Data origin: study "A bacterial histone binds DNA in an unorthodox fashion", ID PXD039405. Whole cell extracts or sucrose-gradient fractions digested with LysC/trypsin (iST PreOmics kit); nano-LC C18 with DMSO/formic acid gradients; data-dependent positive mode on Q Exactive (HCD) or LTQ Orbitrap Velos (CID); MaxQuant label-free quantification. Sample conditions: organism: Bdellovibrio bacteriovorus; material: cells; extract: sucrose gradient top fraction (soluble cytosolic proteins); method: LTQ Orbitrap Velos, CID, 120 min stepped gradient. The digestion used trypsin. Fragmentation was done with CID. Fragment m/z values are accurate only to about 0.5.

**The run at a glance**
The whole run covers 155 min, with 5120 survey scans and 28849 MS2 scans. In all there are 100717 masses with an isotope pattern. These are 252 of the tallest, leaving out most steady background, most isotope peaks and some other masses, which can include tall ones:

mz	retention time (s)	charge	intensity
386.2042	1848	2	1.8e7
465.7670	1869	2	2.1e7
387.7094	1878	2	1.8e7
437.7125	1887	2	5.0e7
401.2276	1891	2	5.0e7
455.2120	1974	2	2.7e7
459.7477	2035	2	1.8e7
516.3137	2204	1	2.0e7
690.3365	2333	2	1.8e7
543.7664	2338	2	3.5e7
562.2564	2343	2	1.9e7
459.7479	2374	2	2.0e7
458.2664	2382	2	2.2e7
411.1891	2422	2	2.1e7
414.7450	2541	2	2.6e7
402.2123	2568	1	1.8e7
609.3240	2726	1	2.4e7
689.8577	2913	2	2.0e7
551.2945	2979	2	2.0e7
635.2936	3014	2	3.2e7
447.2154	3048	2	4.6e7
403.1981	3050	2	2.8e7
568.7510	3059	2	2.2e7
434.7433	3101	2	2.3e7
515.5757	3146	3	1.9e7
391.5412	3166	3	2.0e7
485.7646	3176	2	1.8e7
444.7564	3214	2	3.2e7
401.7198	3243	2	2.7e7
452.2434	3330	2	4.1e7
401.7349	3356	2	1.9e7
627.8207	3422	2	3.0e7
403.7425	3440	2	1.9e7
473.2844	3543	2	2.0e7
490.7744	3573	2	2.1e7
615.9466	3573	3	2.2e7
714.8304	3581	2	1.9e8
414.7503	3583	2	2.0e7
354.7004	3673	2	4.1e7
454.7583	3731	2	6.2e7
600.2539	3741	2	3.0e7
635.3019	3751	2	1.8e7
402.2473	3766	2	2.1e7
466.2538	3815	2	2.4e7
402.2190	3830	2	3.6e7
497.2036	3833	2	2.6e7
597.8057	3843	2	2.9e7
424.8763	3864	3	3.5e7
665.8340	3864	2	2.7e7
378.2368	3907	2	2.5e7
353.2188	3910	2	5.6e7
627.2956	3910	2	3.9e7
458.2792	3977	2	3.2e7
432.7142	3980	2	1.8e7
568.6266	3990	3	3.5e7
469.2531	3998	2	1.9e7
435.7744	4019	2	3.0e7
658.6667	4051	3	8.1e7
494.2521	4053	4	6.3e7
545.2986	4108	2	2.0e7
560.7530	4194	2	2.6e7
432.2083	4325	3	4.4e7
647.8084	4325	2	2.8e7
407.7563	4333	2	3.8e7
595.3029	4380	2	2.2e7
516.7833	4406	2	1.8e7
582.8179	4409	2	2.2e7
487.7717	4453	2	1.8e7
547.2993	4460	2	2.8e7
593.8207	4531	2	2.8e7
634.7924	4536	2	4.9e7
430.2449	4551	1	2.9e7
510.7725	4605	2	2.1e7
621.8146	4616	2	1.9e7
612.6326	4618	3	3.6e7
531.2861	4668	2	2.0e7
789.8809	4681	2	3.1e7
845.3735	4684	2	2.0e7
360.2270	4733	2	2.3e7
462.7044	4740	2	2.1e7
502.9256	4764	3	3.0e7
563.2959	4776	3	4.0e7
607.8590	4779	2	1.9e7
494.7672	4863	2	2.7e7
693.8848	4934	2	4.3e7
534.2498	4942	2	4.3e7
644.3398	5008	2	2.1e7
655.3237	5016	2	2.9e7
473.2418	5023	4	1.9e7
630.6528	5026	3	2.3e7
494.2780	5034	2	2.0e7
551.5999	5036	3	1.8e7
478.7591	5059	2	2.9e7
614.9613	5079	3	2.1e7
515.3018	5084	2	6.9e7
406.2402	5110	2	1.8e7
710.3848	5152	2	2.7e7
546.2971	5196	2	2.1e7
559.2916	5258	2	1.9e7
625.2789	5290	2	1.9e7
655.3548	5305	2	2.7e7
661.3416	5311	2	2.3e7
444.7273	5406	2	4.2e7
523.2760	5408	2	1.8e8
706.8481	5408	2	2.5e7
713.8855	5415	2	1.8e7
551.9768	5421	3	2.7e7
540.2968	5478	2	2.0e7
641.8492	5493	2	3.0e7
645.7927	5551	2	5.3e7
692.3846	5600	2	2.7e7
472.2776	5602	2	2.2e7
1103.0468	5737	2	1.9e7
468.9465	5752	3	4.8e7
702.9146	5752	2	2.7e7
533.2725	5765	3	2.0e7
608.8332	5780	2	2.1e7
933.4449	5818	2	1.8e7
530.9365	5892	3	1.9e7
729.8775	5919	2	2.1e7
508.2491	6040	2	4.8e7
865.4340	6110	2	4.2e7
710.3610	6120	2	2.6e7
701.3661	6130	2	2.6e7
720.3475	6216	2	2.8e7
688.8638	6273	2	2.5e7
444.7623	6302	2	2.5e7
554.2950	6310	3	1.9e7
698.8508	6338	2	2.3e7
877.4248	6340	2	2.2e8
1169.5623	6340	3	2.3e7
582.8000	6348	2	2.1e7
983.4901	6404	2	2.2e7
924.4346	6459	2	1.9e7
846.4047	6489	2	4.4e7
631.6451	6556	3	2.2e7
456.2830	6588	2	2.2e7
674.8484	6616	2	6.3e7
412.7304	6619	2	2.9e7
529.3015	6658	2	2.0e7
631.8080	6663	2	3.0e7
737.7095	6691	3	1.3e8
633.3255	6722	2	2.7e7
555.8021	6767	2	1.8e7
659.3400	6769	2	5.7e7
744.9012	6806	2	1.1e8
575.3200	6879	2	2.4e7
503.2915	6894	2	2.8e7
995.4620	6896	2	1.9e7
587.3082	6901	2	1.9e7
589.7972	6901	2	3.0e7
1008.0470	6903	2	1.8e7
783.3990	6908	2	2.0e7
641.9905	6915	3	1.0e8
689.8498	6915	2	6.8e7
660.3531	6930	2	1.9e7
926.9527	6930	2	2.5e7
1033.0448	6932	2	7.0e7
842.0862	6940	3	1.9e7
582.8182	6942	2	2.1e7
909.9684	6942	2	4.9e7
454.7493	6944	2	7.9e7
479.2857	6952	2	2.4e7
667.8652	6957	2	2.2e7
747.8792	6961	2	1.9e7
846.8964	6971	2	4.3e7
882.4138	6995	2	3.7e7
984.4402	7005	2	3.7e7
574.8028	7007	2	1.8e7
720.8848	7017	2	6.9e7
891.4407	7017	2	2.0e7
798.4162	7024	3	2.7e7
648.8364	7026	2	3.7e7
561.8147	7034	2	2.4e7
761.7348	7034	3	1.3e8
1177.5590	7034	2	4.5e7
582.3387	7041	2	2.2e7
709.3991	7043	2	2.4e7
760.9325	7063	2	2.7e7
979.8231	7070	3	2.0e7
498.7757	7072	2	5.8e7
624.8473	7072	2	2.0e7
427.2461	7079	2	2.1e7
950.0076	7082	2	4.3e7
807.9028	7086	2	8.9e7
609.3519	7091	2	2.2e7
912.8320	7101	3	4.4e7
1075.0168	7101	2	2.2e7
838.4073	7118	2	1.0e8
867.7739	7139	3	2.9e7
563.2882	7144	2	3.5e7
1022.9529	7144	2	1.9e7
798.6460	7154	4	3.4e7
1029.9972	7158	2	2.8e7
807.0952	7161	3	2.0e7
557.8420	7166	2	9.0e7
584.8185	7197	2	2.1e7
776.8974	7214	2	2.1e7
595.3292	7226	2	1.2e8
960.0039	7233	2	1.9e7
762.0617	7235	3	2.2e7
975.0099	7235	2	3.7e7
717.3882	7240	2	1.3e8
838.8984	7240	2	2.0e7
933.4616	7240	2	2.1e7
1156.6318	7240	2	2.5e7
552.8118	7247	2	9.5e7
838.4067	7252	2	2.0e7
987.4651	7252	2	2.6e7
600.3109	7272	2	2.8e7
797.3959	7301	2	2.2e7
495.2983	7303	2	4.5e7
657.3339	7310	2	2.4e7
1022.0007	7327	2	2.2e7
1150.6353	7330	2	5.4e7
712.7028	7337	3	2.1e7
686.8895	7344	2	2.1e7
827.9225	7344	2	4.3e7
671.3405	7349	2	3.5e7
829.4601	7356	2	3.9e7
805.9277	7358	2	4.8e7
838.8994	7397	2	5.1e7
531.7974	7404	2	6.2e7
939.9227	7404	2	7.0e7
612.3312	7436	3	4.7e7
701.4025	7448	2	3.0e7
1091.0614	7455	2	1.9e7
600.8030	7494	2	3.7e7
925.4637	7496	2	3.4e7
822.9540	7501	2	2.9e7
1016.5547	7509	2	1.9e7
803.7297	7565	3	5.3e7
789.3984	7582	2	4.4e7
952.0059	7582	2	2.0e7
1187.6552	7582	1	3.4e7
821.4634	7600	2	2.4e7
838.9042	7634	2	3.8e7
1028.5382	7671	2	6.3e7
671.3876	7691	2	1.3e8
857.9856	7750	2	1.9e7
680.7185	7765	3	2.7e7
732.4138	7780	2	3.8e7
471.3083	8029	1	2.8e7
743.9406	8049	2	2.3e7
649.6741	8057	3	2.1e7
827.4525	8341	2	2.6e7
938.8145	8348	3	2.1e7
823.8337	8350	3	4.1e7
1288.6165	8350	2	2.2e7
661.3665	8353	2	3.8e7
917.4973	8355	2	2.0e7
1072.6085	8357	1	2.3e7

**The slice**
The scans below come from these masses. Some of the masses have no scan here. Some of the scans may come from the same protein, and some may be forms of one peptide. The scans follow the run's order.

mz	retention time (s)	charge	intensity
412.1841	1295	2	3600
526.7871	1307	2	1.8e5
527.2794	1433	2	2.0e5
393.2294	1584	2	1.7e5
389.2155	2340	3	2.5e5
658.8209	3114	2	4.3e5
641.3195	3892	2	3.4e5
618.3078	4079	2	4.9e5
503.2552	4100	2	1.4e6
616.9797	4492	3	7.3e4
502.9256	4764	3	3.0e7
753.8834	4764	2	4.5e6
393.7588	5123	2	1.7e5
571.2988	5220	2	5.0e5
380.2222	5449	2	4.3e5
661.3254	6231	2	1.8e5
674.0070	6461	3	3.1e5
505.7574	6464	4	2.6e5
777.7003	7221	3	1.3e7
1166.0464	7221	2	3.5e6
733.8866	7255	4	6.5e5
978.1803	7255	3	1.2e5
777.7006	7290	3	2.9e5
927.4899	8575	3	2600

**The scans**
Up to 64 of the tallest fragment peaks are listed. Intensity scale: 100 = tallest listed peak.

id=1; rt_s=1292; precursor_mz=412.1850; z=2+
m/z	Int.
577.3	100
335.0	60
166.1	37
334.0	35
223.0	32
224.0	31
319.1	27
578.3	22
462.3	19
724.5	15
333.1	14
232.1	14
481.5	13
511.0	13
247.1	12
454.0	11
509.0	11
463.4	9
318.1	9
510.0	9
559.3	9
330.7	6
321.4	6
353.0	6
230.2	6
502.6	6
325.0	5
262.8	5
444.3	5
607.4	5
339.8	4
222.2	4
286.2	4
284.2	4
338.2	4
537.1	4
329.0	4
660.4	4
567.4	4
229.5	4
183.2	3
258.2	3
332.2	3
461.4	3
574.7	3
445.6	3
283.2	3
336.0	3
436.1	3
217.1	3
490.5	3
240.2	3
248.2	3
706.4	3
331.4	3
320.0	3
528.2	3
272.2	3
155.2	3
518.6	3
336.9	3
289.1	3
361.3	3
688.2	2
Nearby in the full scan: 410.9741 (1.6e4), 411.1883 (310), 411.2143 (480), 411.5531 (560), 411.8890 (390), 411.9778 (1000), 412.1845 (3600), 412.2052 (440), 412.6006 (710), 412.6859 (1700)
What each peak is: 232.1 = y2 +GR; 361.3 = y3 +E; 462.3 = y4 +T; 577.3 = y5 +D; 724.5 = y6 +M(ox); 247.1 = b2 +VM(ox); 444.3 = y4-H2O; 559.3 = y5-H2O; 578.3 = y5 iso1
Putative IDs:
#1 VM(ox)DTEGR	strong, 85%
Source protein: Large ribosomal subunit protein bL31B (rpmE2, Q6MRL0)

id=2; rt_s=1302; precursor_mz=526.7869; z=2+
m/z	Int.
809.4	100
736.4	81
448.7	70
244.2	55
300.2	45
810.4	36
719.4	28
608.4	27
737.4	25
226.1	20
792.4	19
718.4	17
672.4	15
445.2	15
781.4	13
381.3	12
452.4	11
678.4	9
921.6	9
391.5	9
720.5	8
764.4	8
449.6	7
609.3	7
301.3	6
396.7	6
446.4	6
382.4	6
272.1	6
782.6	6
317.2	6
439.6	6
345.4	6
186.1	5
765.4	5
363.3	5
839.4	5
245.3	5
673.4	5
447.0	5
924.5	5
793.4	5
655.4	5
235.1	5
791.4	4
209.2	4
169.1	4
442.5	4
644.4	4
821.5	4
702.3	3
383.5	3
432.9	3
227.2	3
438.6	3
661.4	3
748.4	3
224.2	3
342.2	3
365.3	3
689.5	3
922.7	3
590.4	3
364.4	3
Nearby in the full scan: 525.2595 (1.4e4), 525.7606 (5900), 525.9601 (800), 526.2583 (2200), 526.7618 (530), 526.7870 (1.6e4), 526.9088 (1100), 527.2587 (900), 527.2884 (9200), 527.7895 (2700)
What each peak is: 244.2 = y2 +PK; 381.3 = y3 +H; 608.4 = y5 +NL; 736.4 = y6 +Q; 921.6 = y7 +K(cam); 317.2 = b2 +MK(cam); 445.2 = b3 +Q; 672.4 = b5 +NL; 809.4 = b6 +H; 226.1 = y2-H2O; 363.3 = y3-H2O; 590.4 = y5-H2O; 718.4 = y6-H2O; 719.4 = y6-NH3; 300.2 = b2-NH3; 655.4 = b5-NH3; 791.4 = b6-H2O; 792.4 = b6-NH3; 644.4 = a5; 781.4 = a6; 446.4 = b3 iso1; 609.3 = y5 iso1; 673.4 = b5 iso1; 720.5 = y6-NH3 iso1; 737.4 = y6 iso1; 793.4 = b6-NH3 iso1; 810.4 = b6 iso1; 922.7 = y7 iso1
Putative IDs:
#1 MK(cam)QNLHPK	moderate, 75%
Source protein: Large ribosomal subunit protein bL31B (rpmE2, Q6MRL0), if the peptide is right

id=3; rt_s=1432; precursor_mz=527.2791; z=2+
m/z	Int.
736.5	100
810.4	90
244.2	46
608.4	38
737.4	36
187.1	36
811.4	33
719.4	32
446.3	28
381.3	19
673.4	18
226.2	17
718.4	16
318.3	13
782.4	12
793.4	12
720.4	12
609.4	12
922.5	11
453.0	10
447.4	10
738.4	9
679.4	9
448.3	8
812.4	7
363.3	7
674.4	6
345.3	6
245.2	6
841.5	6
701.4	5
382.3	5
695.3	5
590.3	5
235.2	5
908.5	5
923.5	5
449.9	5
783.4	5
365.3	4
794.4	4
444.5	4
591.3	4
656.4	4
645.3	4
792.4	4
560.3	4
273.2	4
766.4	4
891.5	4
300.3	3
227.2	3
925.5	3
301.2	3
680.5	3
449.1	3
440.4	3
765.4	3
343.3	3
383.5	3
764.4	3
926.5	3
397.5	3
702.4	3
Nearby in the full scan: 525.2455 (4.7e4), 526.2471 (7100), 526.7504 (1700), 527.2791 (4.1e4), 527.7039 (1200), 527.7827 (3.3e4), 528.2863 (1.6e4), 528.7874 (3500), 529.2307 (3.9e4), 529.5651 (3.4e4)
What each peak is: 244.2 = y2 +PK; 381.3 = y3 +H; 608.4 = y5 +NL; 736.5 = y6 +Q; 318.3 = b2 +(ac)-M(ox)K; 446.3 = b3 +Q; 560.3 = b4 +N; 673.4 = b5 +L; 810.4 = b6 +H; 226.2 = y2-H2O; 363.3 = y3-H2O; 718.4 = y6-H2O; 719.4 = y6-NH3; 300.3 = b2-H2O; 656.4 = b5-NH3; 792.4 = b6-H2O; 793.4 = b6-NH3; 382.3 = y3 iso1; 447.4 = b3 iso1; 609.4 = y5 iso1; 674.4 = b5 iso1; 720.4 = y6-NH3 iso1; 737.4 = y6 iso1; 794.4 = b6-NH3 iso1; 811.4 = b6 iso1
Putative IDs:
#1 (ac)-M(ox)KQNLHPK	moderate, 65%
#2 (ac)-M(ox)KQNIHPK	very weak, 20%
#3 M(ox)K(ac)QNLHPK	very weak, 10%
Source protein: Large ribosomal subunit protein bL31B (rpmE2, Q6MRL0)

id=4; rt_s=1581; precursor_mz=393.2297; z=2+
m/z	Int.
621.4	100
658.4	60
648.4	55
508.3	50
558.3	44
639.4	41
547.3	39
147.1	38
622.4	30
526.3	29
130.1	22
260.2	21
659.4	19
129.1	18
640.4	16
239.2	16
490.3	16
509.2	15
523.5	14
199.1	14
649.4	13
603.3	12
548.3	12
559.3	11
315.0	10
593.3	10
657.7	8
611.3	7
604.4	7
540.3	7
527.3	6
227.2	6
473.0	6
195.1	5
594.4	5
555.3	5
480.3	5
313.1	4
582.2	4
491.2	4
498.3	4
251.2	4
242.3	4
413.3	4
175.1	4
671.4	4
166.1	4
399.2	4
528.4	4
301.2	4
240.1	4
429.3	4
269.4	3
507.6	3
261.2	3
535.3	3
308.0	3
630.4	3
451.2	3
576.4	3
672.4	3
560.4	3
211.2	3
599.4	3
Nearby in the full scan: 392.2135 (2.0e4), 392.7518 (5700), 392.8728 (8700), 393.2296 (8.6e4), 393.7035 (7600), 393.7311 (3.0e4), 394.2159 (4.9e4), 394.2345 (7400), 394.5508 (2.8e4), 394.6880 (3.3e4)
What each peak is: 147.1 = y1 +K; 260.2 = y2 +I; 547.3 = y5 +SSI; 648.4 = y6 +T; 239.2 = b2 +HT; 413.3 = b4 +SS; 526.3 = b5 +I; 639.4 = b6 +I; 129.1 = y1-H2O; 130.1 = y1-NH3; 242.3 = y2-H2O; 630.4 = y6-H2O; 508.3 = b5-H2O; 621.4 = b6-H2O; 211.2 = a2; 509.2 = b5-H2O iso1; 527.3 = b5 iso1; 548.3 = y5 iso1; 622.4 = b6-H2O iso1; 640.4 = b6 iso1; 649.4 = y6 iso1
Putative IDs:
#1 HTSSIIK	very strong, 98%
Source protein: Aldehyde dehydrogenase (aldH, Q6MKW1)

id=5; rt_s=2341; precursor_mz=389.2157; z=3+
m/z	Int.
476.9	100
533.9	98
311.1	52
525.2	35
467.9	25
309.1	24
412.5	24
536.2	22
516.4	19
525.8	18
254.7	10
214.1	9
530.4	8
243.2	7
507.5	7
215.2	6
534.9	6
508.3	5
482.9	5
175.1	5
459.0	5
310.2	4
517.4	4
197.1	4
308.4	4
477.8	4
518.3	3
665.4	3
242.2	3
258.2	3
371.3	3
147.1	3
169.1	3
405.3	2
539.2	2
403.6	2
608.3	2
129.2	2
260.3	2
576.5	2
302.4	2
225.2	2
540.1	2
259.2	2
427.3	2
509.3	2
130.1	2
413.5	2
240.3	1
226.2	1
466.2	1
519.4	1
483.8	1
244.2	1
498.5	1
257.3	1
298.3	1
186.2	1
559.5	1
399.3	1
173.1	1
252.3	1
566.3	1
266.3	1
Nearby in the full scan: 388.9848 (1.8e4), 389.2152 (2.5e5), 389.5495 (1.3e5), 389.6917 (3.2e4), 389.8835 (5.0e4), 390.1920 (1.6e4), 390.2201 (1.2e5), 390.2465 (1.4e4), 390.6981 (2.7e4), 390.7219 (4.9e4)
What each peak is: 175.1 = y1 +R; 371.3 = y3 +PV; 254.7 = y4++ +H; 311.1 = y5++ +L; 412.5 = y7++ +TT; 476.9 = y8++ +E; 533.9 = y9++ +N; 214.1 = b2 +VN; 467.9 = y8-H2O++; 197.1 = b2-NH3
Putative IDs:
#1 VNETTLHPVR	very strong, 99%
Source protein: peptidylprolyl isomerase (prsA, Q6MR41)

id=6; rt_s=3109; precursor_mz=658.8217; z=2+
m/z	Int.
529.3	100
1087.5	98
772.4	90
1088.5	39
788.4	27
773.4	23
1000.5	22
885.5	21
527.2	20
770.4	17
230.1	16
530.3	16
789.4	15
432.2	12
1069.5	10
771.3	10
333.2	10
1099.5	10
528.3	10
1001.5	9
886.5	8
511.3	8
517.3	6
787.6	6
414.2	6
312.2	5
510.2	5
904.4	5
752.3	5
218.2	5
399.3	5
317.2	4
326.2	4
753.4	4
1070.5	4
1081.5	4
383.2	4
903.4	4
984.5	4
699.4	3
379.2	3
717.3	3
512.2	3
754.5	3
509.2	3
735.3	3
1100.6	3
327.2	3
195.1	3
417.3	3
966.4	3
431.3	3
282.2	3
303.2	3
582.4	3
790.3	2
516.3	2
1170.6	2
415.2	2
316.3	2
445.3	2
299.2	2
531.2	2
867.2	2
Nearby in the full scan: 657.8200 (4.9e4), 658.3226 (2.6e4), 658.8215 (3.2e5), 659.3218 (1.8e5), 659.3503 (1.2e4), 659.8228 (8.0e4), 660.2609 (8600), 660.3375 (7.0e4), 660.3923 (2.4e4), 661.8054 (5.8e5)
What each peak is: 218.2 = y2 +AK; 333.2 = y3 +D; 529.3 = y5 +PV; 772.4 = y8 +DGA; 885.5 = y9 +I; 1000.5 = y10 +D; 1087.5 = y11 +S; 230.1 = b2 +TQ; 317.2 = b3 +S; 717.3 = b7; 788.4 = b8 +A; 984.5 = b10 +PV; 1099.5 = b11 +D; 1170.6 = b12 +A; 316.3 = y3-NH3; 511.3 = y5-H2O; 582.4 = y6-H2O; 1069.5 = y11-H2O; 299.2 = b3-H2O; 527.2 = b5-H2O; 699.4 = b7-H2O; 770.4 = b8-H2O; 966.4 = b10-H2O; 1081.5 = b11-H2O; 517.3 = a5; 432.2 = b4 or y4; 530.3 = y5 iso1; 773.4 = y8 iso1; 789.4 = b8 iso1; 886.5 = y9 iso1; 1001.5 = y10 iso1; 1088.5 = y11 iso1; 1100.6 = b11 iso1
Putative IDs:
#1 TQSDIDGAPVDAK	very strong, 99%
Source protein: Lipoprotein (Bd2531, Q6MK79)

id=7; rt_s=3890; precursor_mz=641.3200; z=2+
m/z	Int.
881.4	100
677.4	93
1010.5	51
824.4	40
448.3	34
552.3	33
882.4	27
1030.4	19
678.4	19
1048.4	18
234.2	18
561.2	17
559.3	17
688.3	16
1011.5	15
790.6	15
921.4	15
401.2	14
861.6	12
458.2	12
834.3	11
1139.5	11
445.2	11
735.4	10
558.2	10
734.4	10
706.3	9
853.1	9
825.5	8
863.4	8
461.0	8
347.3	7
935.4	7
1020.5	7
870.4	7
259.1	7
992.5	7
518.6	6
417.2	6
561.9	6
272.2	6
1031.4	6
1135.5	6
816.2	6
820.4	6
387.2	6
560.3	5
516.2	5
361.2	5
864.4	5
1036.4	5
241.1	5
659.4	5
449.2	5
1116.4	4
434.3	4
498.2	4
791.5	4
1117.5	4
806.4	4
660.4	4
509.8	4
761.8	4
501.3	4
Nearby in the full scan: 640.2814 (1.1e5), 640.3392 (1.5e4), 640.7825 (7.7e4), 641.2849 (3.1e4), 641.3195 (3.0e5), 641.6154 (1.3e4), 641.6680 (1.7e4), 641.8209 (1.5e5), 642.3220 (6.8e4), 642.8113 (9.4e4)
What each peak is: 234.2 = y2 +SK; 347.3 = y3 +I; 448.3 = y4 +T; 677.4 = y6 +TQ; 824.4 = y7 +F; 881.4 = y8 +G; 1010.5 = y9 +E; 1139.5 = y10 +E; 272.2 = b3 +AAE; 401.2 = b4 +E; 458.2 = b5 +G; 706.3 = b7 +FT; 834.3 = b8 +Q; 935.4 = b9 +T; 1048.4 = b10 +I; 1135.5 = b11 +S; 559.3 = y5-NH3; 659.4 = y6-H2O; 863.4 = y8-H2O; 992.5 = y9-H2O; 561.2 = y10-H2O++; 688.3 = b7-H2O; 1030.4 = b10-H2O; 1020.5 = a10; 449.2 = y4 iso1; 560.3 = y5-NH3 iso1; 678.4 = y6 iso1; 825.5 = y7 iso1; 882.4 = y8 iso1; 1011.5 = y9 iso1
Putative IDs:
#1 AAEEGFTQTISK	very strong, 99%
Source protein: ABC-type antimicrobial peptide transporter, permease component (Bd1112, Q6MNW8)

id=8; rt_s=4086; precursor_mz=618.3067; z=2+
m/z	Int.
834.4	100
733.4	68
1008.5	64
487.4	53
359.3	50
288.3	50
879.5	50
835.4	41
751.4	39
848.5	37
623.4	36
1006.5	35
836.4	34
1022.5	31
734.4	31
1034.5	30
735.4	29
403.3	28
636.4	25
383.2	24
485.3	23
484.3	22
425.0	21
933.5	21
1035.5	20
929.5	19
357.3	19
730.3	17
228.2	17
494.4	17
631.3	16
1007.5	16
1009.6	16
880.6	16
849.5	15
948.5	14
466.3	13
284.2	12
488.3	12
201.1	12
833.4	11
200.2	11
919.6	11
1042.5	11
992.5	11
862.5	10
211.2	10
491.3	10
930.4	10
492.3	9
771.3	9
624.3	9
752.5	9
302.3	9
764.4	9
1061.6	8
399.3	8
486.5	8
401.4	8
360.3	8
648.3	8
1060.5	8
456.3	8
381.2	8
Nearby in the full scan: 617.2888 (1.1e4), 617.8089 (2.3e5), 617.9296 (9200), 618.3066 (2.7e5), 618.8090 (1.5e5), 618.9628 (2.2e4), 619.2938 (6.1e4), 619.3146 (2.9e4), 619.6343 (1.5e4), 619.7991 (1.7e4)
What each peak is: 288.3 = y2 +IR; 403.3 = y3 +D; 623.4 = y5 +GY; 751.4 = y6 +Q; 879.5 = y7 +Q; 1008.5 = y8 +E; 228.2 = b2 +NL; 357.3 = b3 +E; 485.3 = b4 +Q; 833.4 = b7 +QGY; 948.5 = b8 +D; 1061.6 = b9 +I; 862.5 = y7-NH3; 211.2 = b2-NH3; 200.2 = a2; 486.5 = b4 iso1; 624.3 = y5 iso1; 752.5 = y6 iso1; 880.6 = y7 iso1; 1009.6 = y8 iso1
Putative IDs:
#1 NLEQQGYDIR	very strong, 99%
Source protein: Gliding-motility protein MglA (MglA, Q6MH29)

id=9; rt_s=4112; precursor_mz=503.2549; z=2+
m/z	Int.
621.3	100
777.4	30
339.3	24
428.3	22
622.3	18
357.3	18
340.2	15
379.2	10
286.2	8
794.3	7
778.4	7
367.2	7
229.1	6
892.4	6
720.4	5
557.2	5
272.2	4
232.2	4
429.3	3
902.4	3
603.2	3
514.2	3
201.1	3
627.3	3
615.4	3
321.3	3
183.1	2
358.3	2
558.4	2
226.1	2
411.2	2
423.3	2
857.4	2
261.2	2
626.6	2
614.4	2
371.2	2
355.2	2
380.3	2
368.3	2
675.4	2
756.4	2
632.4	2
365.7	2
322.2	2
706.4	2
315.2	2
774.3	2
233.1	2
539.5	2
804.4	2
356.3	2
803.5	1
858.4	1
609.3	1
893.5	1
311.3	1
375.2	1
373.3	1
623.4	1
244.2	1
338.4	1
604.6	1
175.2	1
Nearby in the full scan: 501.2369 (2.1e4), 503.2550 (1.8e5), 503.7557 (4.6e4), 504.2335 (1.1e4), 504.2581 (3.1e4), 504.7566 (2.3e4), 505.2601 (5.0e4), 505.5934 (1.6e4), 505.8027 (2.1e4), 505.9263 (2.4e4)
What each peak is: -
Putative IDs: unassigned

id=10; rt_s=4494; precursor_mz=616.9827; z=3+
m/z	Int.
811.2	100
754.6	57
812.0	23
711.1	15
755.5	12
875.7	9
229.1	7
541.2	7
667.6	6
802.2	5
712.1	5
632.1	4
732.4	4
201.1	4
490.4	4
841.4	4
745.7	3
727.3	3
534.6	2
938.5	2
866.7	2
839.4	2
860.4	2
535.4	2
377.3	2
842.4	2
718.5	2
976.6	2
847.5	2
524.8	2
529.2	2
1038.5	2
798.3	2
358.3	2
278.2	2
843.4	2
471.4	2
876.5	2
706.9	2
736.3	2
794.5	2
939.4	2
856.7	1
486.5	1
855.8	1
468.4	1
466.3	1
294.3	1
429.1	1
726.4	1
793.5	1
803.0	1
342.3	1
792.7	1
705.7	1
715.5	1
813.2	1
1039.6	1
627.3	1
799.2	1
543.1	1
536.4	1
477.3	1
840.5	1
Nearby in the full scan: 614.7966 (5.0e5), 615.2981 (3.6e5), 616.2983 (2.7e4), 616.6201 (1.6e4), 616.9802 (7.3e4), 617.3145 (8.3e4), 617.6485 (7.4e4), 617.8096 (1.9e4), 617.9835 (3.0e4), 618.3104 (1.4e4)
What each peak is: 632.1 = y10++; 667.6 = y11++ +A; 711.1 = y12++ +S; 754.6 = y13++ +S; 811.2 = y14++ +I; 541.2 = y14+++; 875.7 = y15++ +E; 229.1 = b2 +VE; 201.1 = a2
Putative IDs:
#1 VEISSASHPFFTGK(cm)QR	weak, 55%
Source protein: Large ribosomal subunit protein bL31B (rpmE2, Q6MRL0), if the peptide is right

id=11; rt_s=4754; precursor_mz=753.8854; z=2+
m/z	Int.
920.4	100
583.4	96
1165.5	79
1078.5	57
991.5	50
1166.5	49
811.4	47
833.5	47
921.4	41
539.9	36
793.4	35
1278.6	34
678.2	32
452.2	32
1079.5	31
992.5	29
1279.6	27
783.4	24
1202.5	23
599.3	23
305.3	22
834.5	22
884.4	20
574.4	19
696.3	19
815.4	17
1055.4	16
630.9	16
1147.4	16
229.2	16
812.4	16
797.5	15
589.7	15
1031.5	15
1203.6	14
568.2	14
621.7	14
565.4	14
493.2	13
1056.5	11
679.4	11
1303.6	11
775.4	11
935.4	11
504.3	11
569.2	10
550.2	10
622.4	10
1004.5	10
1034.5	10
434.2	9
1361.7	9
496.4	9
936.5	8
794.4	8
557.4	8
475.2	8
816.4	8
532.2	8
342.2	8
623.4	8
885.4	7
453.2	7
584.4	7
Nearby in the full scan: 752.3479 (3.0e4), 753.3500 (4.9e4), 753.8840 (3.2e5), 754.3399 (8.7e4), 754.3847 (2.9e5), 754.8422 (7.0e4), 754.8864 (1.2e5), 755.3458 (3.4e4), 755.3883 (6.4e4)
What each peak is: 305.3 = y3 +TGK; 452.2 = y4 +F; 599.3 = y5 +F; 696.3 = y6 +P; 833.5 = y7 +H; 920.4 = y8 +S; 991.5 = y9 +A; 496.4 = y9++; 1078.5 = y10 +S; 539.9 = y10++; 1165.5 = y11 +S; 583.4 = y11++; 1278.6 = y12 +I; 229.2 = b2 +VE; 342.2 = b3 +I; 811.4 = b8; 1055.4 = b10 +PF; 1202.5 = b11 +F; 1303.6 = b12 +T; 434.2 = y4-H2O; 815.4 = y7-H2O; 574.4 = y11-H2O++; 793.4 = b8-H2O; 783.4 = a8; 453.2 = y4 iso1; 794.4 = b8-H2O iso1; 812.4 = b8 iso1; 834.5 = y7 iso1; 921.4 = y8 iso1; 992.5 = y9 iso1; 1056.5 = b10 iso1; 1079.5 = y10 iso1; 1166.5 = y11 iso1; 1203.6 = b11 iso1; 1279.6 = y12 iso1
Putative IDs:
#1 VEISSASHPFFTGK	very strong, 99%
Source protein: Large ribosomal subunit protein bL31B (rpmE2, Q6MRL0)

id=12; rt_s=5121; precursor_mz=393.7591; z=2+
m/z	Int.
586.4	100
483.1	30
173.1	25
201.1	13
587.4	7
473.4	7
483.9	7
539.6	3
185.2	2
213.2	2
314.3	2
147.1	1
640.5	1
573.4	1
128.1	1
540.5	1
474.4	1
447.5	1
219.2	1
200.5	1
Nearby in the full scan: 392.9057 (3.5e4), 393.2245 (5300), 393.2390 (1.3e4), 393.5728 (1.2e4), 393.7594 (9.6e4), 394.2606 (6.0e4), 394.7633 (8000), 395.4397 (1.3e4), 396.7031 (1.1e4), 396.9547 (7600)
What each peak is: 147.1 = y1 +K; 473.4 = y4 +NVL; 586.4 = y5 +I; 201.1 = b2 +SI; 640.5 = b6; 173.1 = a2; 474.4 = y4 iso1; 587.4 = y5 iso1
Putative IDs:
#1 SIINVLK	strong, 85%
#2 SLIGIVGK	very weak, 5%
Different peptides fit this precursor.
Source protein: Gliding-motility protein MglA (MglA, Q6MH29)

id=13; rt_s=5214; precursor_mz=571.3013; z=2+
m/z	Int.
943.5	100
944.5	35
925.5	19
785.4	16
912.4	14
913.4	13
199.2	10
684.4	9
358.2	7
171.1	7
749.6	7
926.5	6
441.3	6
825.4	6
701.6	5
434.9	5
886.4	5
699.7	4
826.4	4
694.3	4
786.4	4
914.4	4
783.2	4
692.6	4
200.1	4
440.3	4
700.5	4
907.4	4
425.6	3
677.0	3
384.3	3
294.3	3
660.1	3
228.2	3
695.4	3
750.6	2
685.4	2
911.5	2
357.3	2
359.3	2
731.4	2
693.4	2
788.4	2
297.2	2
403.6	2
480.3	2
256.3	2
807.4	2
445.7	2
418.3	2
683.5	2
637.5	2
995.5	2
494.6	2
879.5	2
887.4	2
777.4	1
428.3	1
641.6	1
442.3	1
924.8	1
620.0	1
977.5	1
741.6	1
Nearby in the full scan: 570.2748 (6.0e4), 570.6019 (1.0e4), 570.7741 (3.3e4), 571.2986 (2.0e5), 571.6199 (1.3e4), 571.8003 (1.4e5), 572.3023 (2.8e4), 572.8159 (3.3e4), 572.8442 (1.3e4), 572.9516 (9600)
What each peak is: 294.3 = y2 +FK; 441.3 = y3 +F; 684.4 = y5 +QD; 785.4 = y6 +T; 886.4 = y7 +T; 943.5 = y8 +G; 199.2 = b2 +VV; 357.3 = b4 +GT; 995.5 = b9; 925.5 = y8-H2O; 440.3 = b5-H2O; 171.1 = a2; 228.2 = a3; 442.3 = y3 iso1; 685.4 = y5 iso1; 786.4 = y6 iso1; 887.4 = y7 iso1; 944.5 = y8 iso1
Putative IDs:
#1 VVGTTQDFFK	very strong, 99%
Source protein: ABC-type antimicrobial peptide transporter, permease component (Bd1112, Q6MNW8)

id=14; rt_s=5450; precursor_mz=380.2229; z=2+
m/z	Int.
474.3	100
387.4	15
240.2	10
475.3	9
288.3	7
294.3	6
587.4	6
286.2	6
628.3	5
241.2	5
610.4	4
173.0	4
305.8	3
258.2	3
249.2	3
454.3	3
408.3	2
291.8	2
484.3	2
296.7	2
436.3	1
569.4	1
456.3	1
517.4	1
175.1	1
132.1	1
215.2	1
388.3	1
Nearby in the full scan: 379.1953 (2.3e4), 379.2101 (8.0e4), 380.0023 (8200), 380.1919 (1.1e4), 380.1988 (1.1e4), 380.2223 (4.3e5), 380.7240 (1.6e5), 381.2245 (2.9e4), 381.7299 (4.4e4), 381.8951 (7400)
What each peak is: 132.1 = y1 +I; 288.3 = y2 +R; 387.4 = y3 +V; 474.3 = y4 +S; 587.4 = y5 +L; 294.3 = y5++; 173.0 = b2 +DG; 286.2 = b3 +L; 628.3 = b6 +SVR; 454.3 = b5-H2O; 610.4 = b6-H2O; 258.2 = a3; 388.3 = y3 iso1; 475.3 = y4 iso1
Putative IDs:
#1 DGLSVRI	very strong, 99%
Source protein: ABC-type antimicrobial peptide transporter, permease component (Bd1112, Q6MNW8)

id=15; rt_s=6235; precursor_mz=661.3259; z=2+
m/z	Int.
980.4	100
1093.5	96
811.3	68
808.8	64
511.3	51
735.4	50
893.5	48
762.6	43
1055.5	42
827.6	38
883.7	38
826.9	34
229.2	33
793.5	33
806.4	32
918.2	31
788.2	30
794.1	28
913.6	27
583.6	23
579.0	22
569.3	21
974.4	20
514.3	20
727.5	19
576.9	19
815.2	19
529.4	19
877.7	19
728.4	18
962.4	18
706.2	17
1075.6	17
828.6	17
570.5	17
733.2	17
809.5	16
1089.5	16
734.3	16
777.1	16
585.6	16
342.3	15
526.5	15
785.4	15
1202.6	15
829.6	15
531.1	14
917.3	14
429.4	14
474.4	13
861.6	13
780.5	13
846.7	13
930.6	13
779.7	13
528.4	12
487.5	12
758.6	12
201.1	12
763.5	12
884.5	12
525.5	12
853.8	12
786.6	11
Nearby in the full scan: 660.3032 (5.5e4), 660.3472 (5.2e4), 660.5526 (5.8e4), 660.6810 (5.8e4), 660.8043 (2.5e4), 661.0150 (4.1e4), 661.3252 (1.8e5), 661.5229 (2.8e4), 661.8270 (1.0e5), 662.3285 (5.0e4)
Against scan 11, the neutral mass is about 185.12 Da lighter. Shared peaks include that scan's b2, b3, b8, b10 and b11. Shifted by that mass: that scan's y6 to 511.3 (y4 here), y8 to 735.4 (y6 here), y9 to 806.4 (y7 here), y10 to 893.5 (y8 here), y11 to 980.4 (y9 here).
What each peak is: 511.3 = y4; 735.4 = y6 +SH; 806.4 = y7 +A; 893.5 = y8 +S; 980.4 = y9 +S; 1093.5 = y10 +I; 229.2 = b2 +VE; 342.3 = b3 +I; 429.4 = b4 +S; 811.3 = b8; 1055.5 = b10 +PF; 528.4 = b10++; 1202.6 = b11 +F; 962.4 = y9-H2O; 1075.6 = y10-H2O; 569.3 = b6-H2O; 201.1 = a2
Putative IDs:
#1 VEISSASHPFFT	very strong, 99%
Source protein: Large ribosomal subunit protein bL31B (rpmE2, Q6MRL0)

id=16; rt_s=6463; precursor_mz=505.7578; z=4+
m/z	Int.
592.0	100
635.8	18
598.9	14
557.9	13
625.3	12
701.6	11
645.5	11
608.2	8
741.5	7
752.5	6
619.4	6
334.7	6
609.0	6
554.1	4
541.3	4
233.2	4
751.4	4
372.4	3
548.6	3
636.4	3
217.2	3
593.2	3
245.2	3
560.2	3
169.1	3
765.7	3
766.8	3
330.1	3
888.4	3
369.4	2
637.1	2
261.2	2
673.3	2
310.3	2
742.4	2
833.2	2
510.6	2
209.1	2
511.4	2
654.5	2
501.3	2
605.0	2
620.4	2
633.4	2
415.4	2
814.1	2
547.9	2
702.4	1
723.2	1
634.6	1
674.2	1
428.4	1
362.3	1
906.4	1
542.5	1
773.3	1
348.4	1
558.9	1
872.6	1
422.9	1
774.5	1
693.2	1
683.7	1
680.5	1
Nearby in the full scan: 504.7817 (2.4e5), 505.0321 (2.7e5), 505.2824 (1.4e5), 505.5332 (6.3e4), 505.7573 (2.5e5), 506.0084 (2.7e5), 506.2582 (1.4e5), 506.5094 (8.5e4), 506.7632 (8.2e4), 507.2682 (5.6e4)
What each peak is: 369.4 = y3 +GHR; 541.3 = y5 +GD; 741.5 = y7 +SL; 557.9 = y10++ +IPY; 608.2 = y11++ +T; 701.6 = y12++ +W; 619.4 = b6; 310.3 = b6++; 636.4 = y6-H2O; 598.9 = y16-H2O+++; 888.4 = b8-H2O; 542.5 = y5 iso1; 620.4 = b6 iso1; 742.4 = y7 iso1
Putative IDs:
#1 AHPAIEWTIPYSLGDGHR	very strong, 99%
Source protein: ABC-type antimicrobial peptide transporter, permease component (Bd1112, Q6MNW8)

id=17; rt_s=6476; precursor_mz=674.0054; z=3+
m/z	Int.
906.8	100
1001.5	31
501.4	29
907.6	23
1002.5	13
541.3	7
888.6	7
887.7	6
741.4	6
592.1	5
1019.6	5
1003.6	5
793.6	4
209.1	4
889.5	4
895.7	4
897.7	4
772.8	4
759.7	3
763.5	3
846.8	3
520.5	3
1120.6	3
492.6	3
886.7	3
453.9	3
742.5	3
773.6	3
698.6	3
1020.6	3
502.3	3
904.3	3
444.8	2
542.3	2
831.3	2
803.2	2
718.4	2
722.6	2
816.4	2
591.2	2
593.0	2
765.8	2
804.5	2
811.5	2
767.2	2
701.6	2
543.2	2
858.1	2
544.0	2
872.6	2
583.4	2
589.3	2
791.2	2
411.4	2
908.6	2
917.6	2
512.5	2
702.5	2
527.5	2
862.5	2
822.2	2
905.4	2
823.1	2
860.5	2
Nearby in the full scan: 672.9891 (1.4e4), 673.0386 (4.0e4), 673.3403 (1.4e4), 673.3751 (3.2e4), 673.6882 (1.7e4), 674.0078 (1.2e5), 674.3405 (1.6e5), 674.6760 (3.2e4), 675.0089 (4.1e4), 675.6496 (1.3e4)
What each peak is: 541.3 = y5; 741.4 = y7 +SL; 1001.5 = y9 +PY; 765.8 = y13++; 906.8 = y16++ +PAI; 209.1 = b2 +AH; 453.9 = b8++; 1019.6 = b9 +I; 501.4 = y9++ or b9-H2O++; 542.3 = y5 iso1; 742.5 = y7 iso1; 1002.5 = y9 iso1; 1020.6 = b9 iso1
Putative IDs:
#1 AHPAIEWTIPYSLGDGHR	very strong, 99%
Source protein: ABC-type antimicrobial peptide transporter, permease component (Bd1112, Q6MNW8)

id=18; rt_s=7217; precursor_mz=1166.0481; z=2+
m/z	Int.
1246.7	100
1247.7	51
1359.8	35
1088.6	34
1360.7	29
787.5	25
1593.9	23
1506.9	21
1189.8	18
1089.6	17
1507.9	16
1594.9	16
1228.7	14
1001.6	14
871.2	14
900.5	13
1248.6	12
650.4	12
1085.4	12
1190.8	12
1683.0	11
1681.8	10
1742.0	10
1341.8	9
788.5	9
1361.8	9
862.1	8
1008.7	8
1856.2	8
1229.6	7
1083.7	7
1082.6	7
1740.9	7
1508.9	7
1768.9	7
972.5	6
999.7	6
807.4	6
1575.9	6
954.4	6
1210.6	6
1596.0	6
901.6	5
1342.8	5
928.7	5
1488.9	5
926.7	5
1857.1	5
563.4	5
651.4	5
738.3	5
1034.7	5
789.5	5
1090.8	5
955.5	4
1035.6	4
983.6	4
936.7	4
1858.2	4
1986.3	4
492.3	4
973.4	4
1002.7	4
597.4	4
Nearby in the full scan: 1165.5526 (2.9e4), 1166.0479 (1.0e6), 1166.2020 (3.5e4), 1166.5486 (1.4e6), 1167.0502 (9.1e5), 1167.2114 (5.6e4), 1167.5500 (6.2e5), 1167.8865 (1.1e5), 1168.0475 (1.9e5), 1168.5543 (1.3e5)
What each peak is: 563.4 = y5; 650.4 = y6 +S; 787.5 = y7 +H; 900.5 = y8 +L; 1001.6 = y9 +T; 1088.6 = y10 +S; 1189.8 = y11 +T; 1246.7 = y12 +G; 1359.8 = y13 +L; 1506.9 = y14 +F; 1593.9 = y15 +S; 871.2 = y16++ +F; 1008.7 = y18++ +C(cam)D; 738.3 = b6; 972.5 = b8 +SF; 1085.4 = b9 +L; 1681.8 = b15; 1768.9 = b16 +S; 983.6 = y9-H2O; 1228.7 = y12-H2O; 1341.8 = y13-H2O; 1488.9 = y14-H2O; 1575.9 = y15-H2O; 862.1 = y16-H2O++; 807.4 = b7-H2O; 954.4 = b8-H2O; 651.4 = y6 iso1; 788.5 = y7 iso1; 901.6 = y8 iso1; 955.5 = b8-H2O iso1; 973.4 = b8 iso1; 1002.7 = y9 iso1; 1089.6 = y10 iso1; 1190.8 = y11 iso1; 1247.7 = y12 iso1; 1360.7 = y13 iso1; 1507.9 = y14 iso1; 1594.9 = y15 iso1; 1683.0 = b15 iso1
Putative IDs:
#1 DISC(cam)DFSFLGTSTLHSSETVK	very strong, 99%
Source protein: Large ribosomal subunit protein bL31B (rpmE2, Q6MRL0)

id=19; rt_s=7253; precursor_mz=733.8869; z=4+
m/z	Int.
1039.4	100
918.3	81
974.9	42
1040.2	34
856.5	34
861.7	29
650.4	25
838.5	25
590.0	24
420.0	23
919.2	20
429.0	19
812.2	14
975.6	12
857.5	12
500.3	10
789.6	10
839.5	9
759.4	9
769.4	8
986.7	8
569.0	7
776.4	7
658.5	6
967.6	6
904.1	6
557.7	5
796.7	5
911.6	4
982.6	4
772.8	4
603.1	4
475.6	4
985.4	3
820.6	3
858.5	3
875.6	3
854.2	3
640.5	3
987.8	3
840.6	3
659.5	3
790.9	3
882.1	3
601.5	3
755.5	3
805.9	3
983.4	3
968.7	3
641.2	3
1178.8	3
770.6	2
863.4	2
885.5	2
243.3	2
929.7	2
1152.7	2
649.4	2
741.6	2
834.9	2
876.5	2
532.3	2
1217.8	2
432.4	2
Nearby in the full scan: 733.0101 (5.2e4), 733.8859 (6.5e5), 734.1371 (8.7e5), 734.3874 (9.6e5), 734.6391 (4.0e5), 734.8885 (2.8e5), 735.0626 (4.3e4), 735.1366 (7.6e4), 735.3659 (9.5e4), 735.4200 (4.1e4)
What each peak is: 500.3 = y4; 601.5 = y5 +T; 658.5 = y6 +G; 759.4 = y7 +T; 856.5 = y8 +P; 429.0 = y8++; 985.4 = y9 +E; 789.6 = b14++; 861.7 = b16++ +SG; 918.3 = b17++ +I; 974.9 = b18++ +L; 650.4 = b18+++; 1039.4 = b19++ +E; 812.2 = b23+++; 640.5 = y6-H2O; 967.6 = y9-H2O; 975.6 = y18-H2O++; 838.5 = y8-H2O or b24-H2O+++; 659.5 = y6 iso1; 857.5 = y8 iso1; 968.7 = y9-H2O iso1
Putative IDs:
#1 GEGILQHDDRPFVISGILEPTGTPLDR	strong, 90%
Source protein: ABC-type antimicrobial peptide transporter, permease component (Bd1112, Q6MNW8)

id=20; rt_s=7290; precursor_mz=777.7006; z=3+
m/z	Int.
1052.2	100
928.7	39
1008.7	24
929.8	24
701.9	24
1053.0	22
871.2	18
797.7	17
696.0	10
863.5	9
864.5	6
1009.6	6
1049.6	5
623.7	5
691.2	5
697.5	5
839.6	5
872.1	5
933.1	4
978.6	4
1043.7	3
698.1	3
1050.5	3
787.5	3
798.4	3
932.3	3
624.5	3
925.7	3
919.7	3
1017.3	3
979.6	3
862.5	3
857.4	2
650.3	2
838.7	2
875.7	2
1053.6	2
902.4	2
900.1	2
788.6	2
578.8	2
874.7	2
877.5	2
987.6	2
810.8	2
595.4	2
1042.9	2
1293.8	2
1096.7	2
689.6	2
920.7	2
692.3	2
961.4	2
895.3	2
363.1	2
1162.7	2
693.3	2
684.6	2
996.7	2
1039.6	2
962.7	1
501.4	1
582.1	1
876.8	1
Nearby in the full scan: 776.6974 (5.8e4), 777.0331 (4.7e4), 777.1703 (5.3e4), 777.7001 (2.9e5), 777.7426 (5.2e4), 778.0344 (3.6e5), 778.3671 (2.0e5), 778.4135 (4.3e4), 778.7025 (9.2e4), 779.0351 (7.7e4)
The same neutral mass as scan 18, at another charge. Recurring here: scan 18's y6, y7, y16++ and y18++.
What each peak is: 650.3 = y6; 787.5 = y7 +H; 623.7 = y12++; 797.7 = y15++ +SFL; 871.2 = y16++ +F; 1008.7 = y18++ +C(cam)D; 1052.2 = y19++ +S; 701.9 = y19+++; 928.7 = y17++ or b17++; 788.6 = y7 iso1
Putative IDs:
#1 DISC(cam)DFSFLGTSTLHSSETVK	very strong, 99%
Source protein: Large ribosomal subunit protein bL31B (rpmE2, Q6MRL0)

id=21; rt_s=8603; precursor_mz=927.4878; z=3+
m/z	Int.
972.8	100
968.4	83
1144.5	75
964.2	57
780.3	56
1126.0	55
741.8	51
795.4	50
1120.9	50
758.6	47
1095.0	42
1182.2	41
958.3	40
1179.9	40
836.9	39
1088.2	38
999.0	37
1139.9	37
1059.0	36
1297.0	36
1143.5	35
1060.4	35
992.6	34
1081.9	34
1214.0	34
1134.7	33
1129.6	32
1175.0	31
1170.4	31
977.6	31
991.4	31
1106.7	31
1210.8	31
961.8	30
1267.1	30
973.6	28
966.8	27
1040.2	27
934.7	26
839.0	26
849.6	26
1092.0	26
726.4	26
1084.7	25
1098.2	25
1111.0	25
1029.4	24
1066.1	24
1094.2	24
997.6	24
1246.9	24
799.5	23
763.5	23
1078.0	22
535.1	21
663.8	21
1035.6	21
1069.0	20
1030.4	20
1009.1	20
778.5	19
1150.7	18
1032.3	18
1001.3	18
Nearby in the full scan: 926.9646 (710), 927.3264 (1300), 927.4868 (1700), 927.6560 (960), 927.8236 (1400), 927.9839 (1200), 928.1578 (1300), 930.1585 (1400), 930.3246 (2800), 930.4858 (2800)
What each peak is: -
Putative IDs: no confident match

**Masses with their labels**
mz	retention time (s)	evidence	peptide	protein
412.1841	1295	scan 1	VM(ox)DTEGR	rpmE2
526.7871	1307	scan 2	MK(cam)QNLHPK (uncertain)	rpmE2, if the peptide is right
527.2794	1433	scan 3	(ac)-M(ox)KQNLHPK (site uncertain)	rpmE2
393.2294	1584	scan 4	HTSSIIK	aldH
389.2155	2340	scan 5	VNETTLHPVR	prsA
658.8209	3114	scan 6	TQSDIDGAPVDAK	Lipoprotein (Q6MK79)
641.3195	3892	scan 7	AAEEGFTQTISK	ABC-type antimicrobial peptide transporter, permease component (Q6MNW8)
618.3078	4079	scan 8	NLEQQGYDIR	MglA
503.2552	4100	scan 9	unassigned	-
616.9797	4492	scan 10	VEISSASHPFFTGK(cm)QR (uncertain)	rpmE2, if the peptide is right
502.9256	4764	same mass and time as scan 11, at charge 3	VEISSASHPFFTGK	rpmE2
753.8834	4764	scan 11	VEISSASHPFFTGK	rpmE2
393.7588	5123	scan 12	SIINVLK	MglA
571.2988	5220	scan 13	VVGTTQDFFK	ABC-type antimicrobial peptide transporter, permease component (Q6MNW8)
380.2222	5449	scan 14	DGLSVRI	ABC-type antimicrobial peptide transporter, permease component (Q6MNW8)
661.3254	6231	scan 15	VEISSASHPFFT	rpmE2
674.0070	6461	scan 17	AHPAIEWTIPYSLGDGHR	ABC-type antimicrobial peptide transporter, permease component (Q6MNW8)
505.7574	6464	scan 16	AHPAIEWTIPYSLGDGHR	ABC-type antimicrobial peptide transporter, permease component (Q6MNW8)
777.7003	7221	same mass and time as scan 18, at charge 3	DISC(cam)DFSFLGTSTLHSSETVK	rpmE2
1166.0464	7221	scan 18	DISC(cam)DFSFLGTSTLHSSETVK	rpmE2
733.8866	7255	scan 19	GEGILQHDDRPFVISGILEPTGTPLDR	ABC-type antimicrobial peptide transporter, permease component (Q6MNW8)
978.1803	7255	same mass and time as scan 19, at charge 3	GEGILQHDDRPFVISGILEPTGTPLDR	ABC-type antimicrobial peptide transporter, permease component (Q6MNW8)
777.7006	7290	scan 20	DISC(cam)DFSFLGTSTLHSSETVK	rpmE2
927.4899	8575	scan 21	unassigned	-

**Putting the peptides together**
- Scans 1, 3, 11, 15, 18 and 20: 5 peptides of Large ribosomal subunit protein bL31B (rpmE2, Q6MRL0). These scans cover residues 1-8, 16-36, 48-61 and 64-70 of its 81 residues. Scans 2 and 10 may belong here too.
- Scans 7, 13, 14, 16, 17 and 19: 5 peptides of ABC-type antimicrobial peptide transporter, permease component (Bd1112, Q6MNW8). These scans cover residues 42-53, 92-109, 113-122, 173-199 and 415-421 of its 421 residues.
- Scans 8 and 12: 2 peptides of Gliding-motility protein MglA (MglA, Q6MH29). These scans cover residues 123-132 and 186-192 of its 197 residues.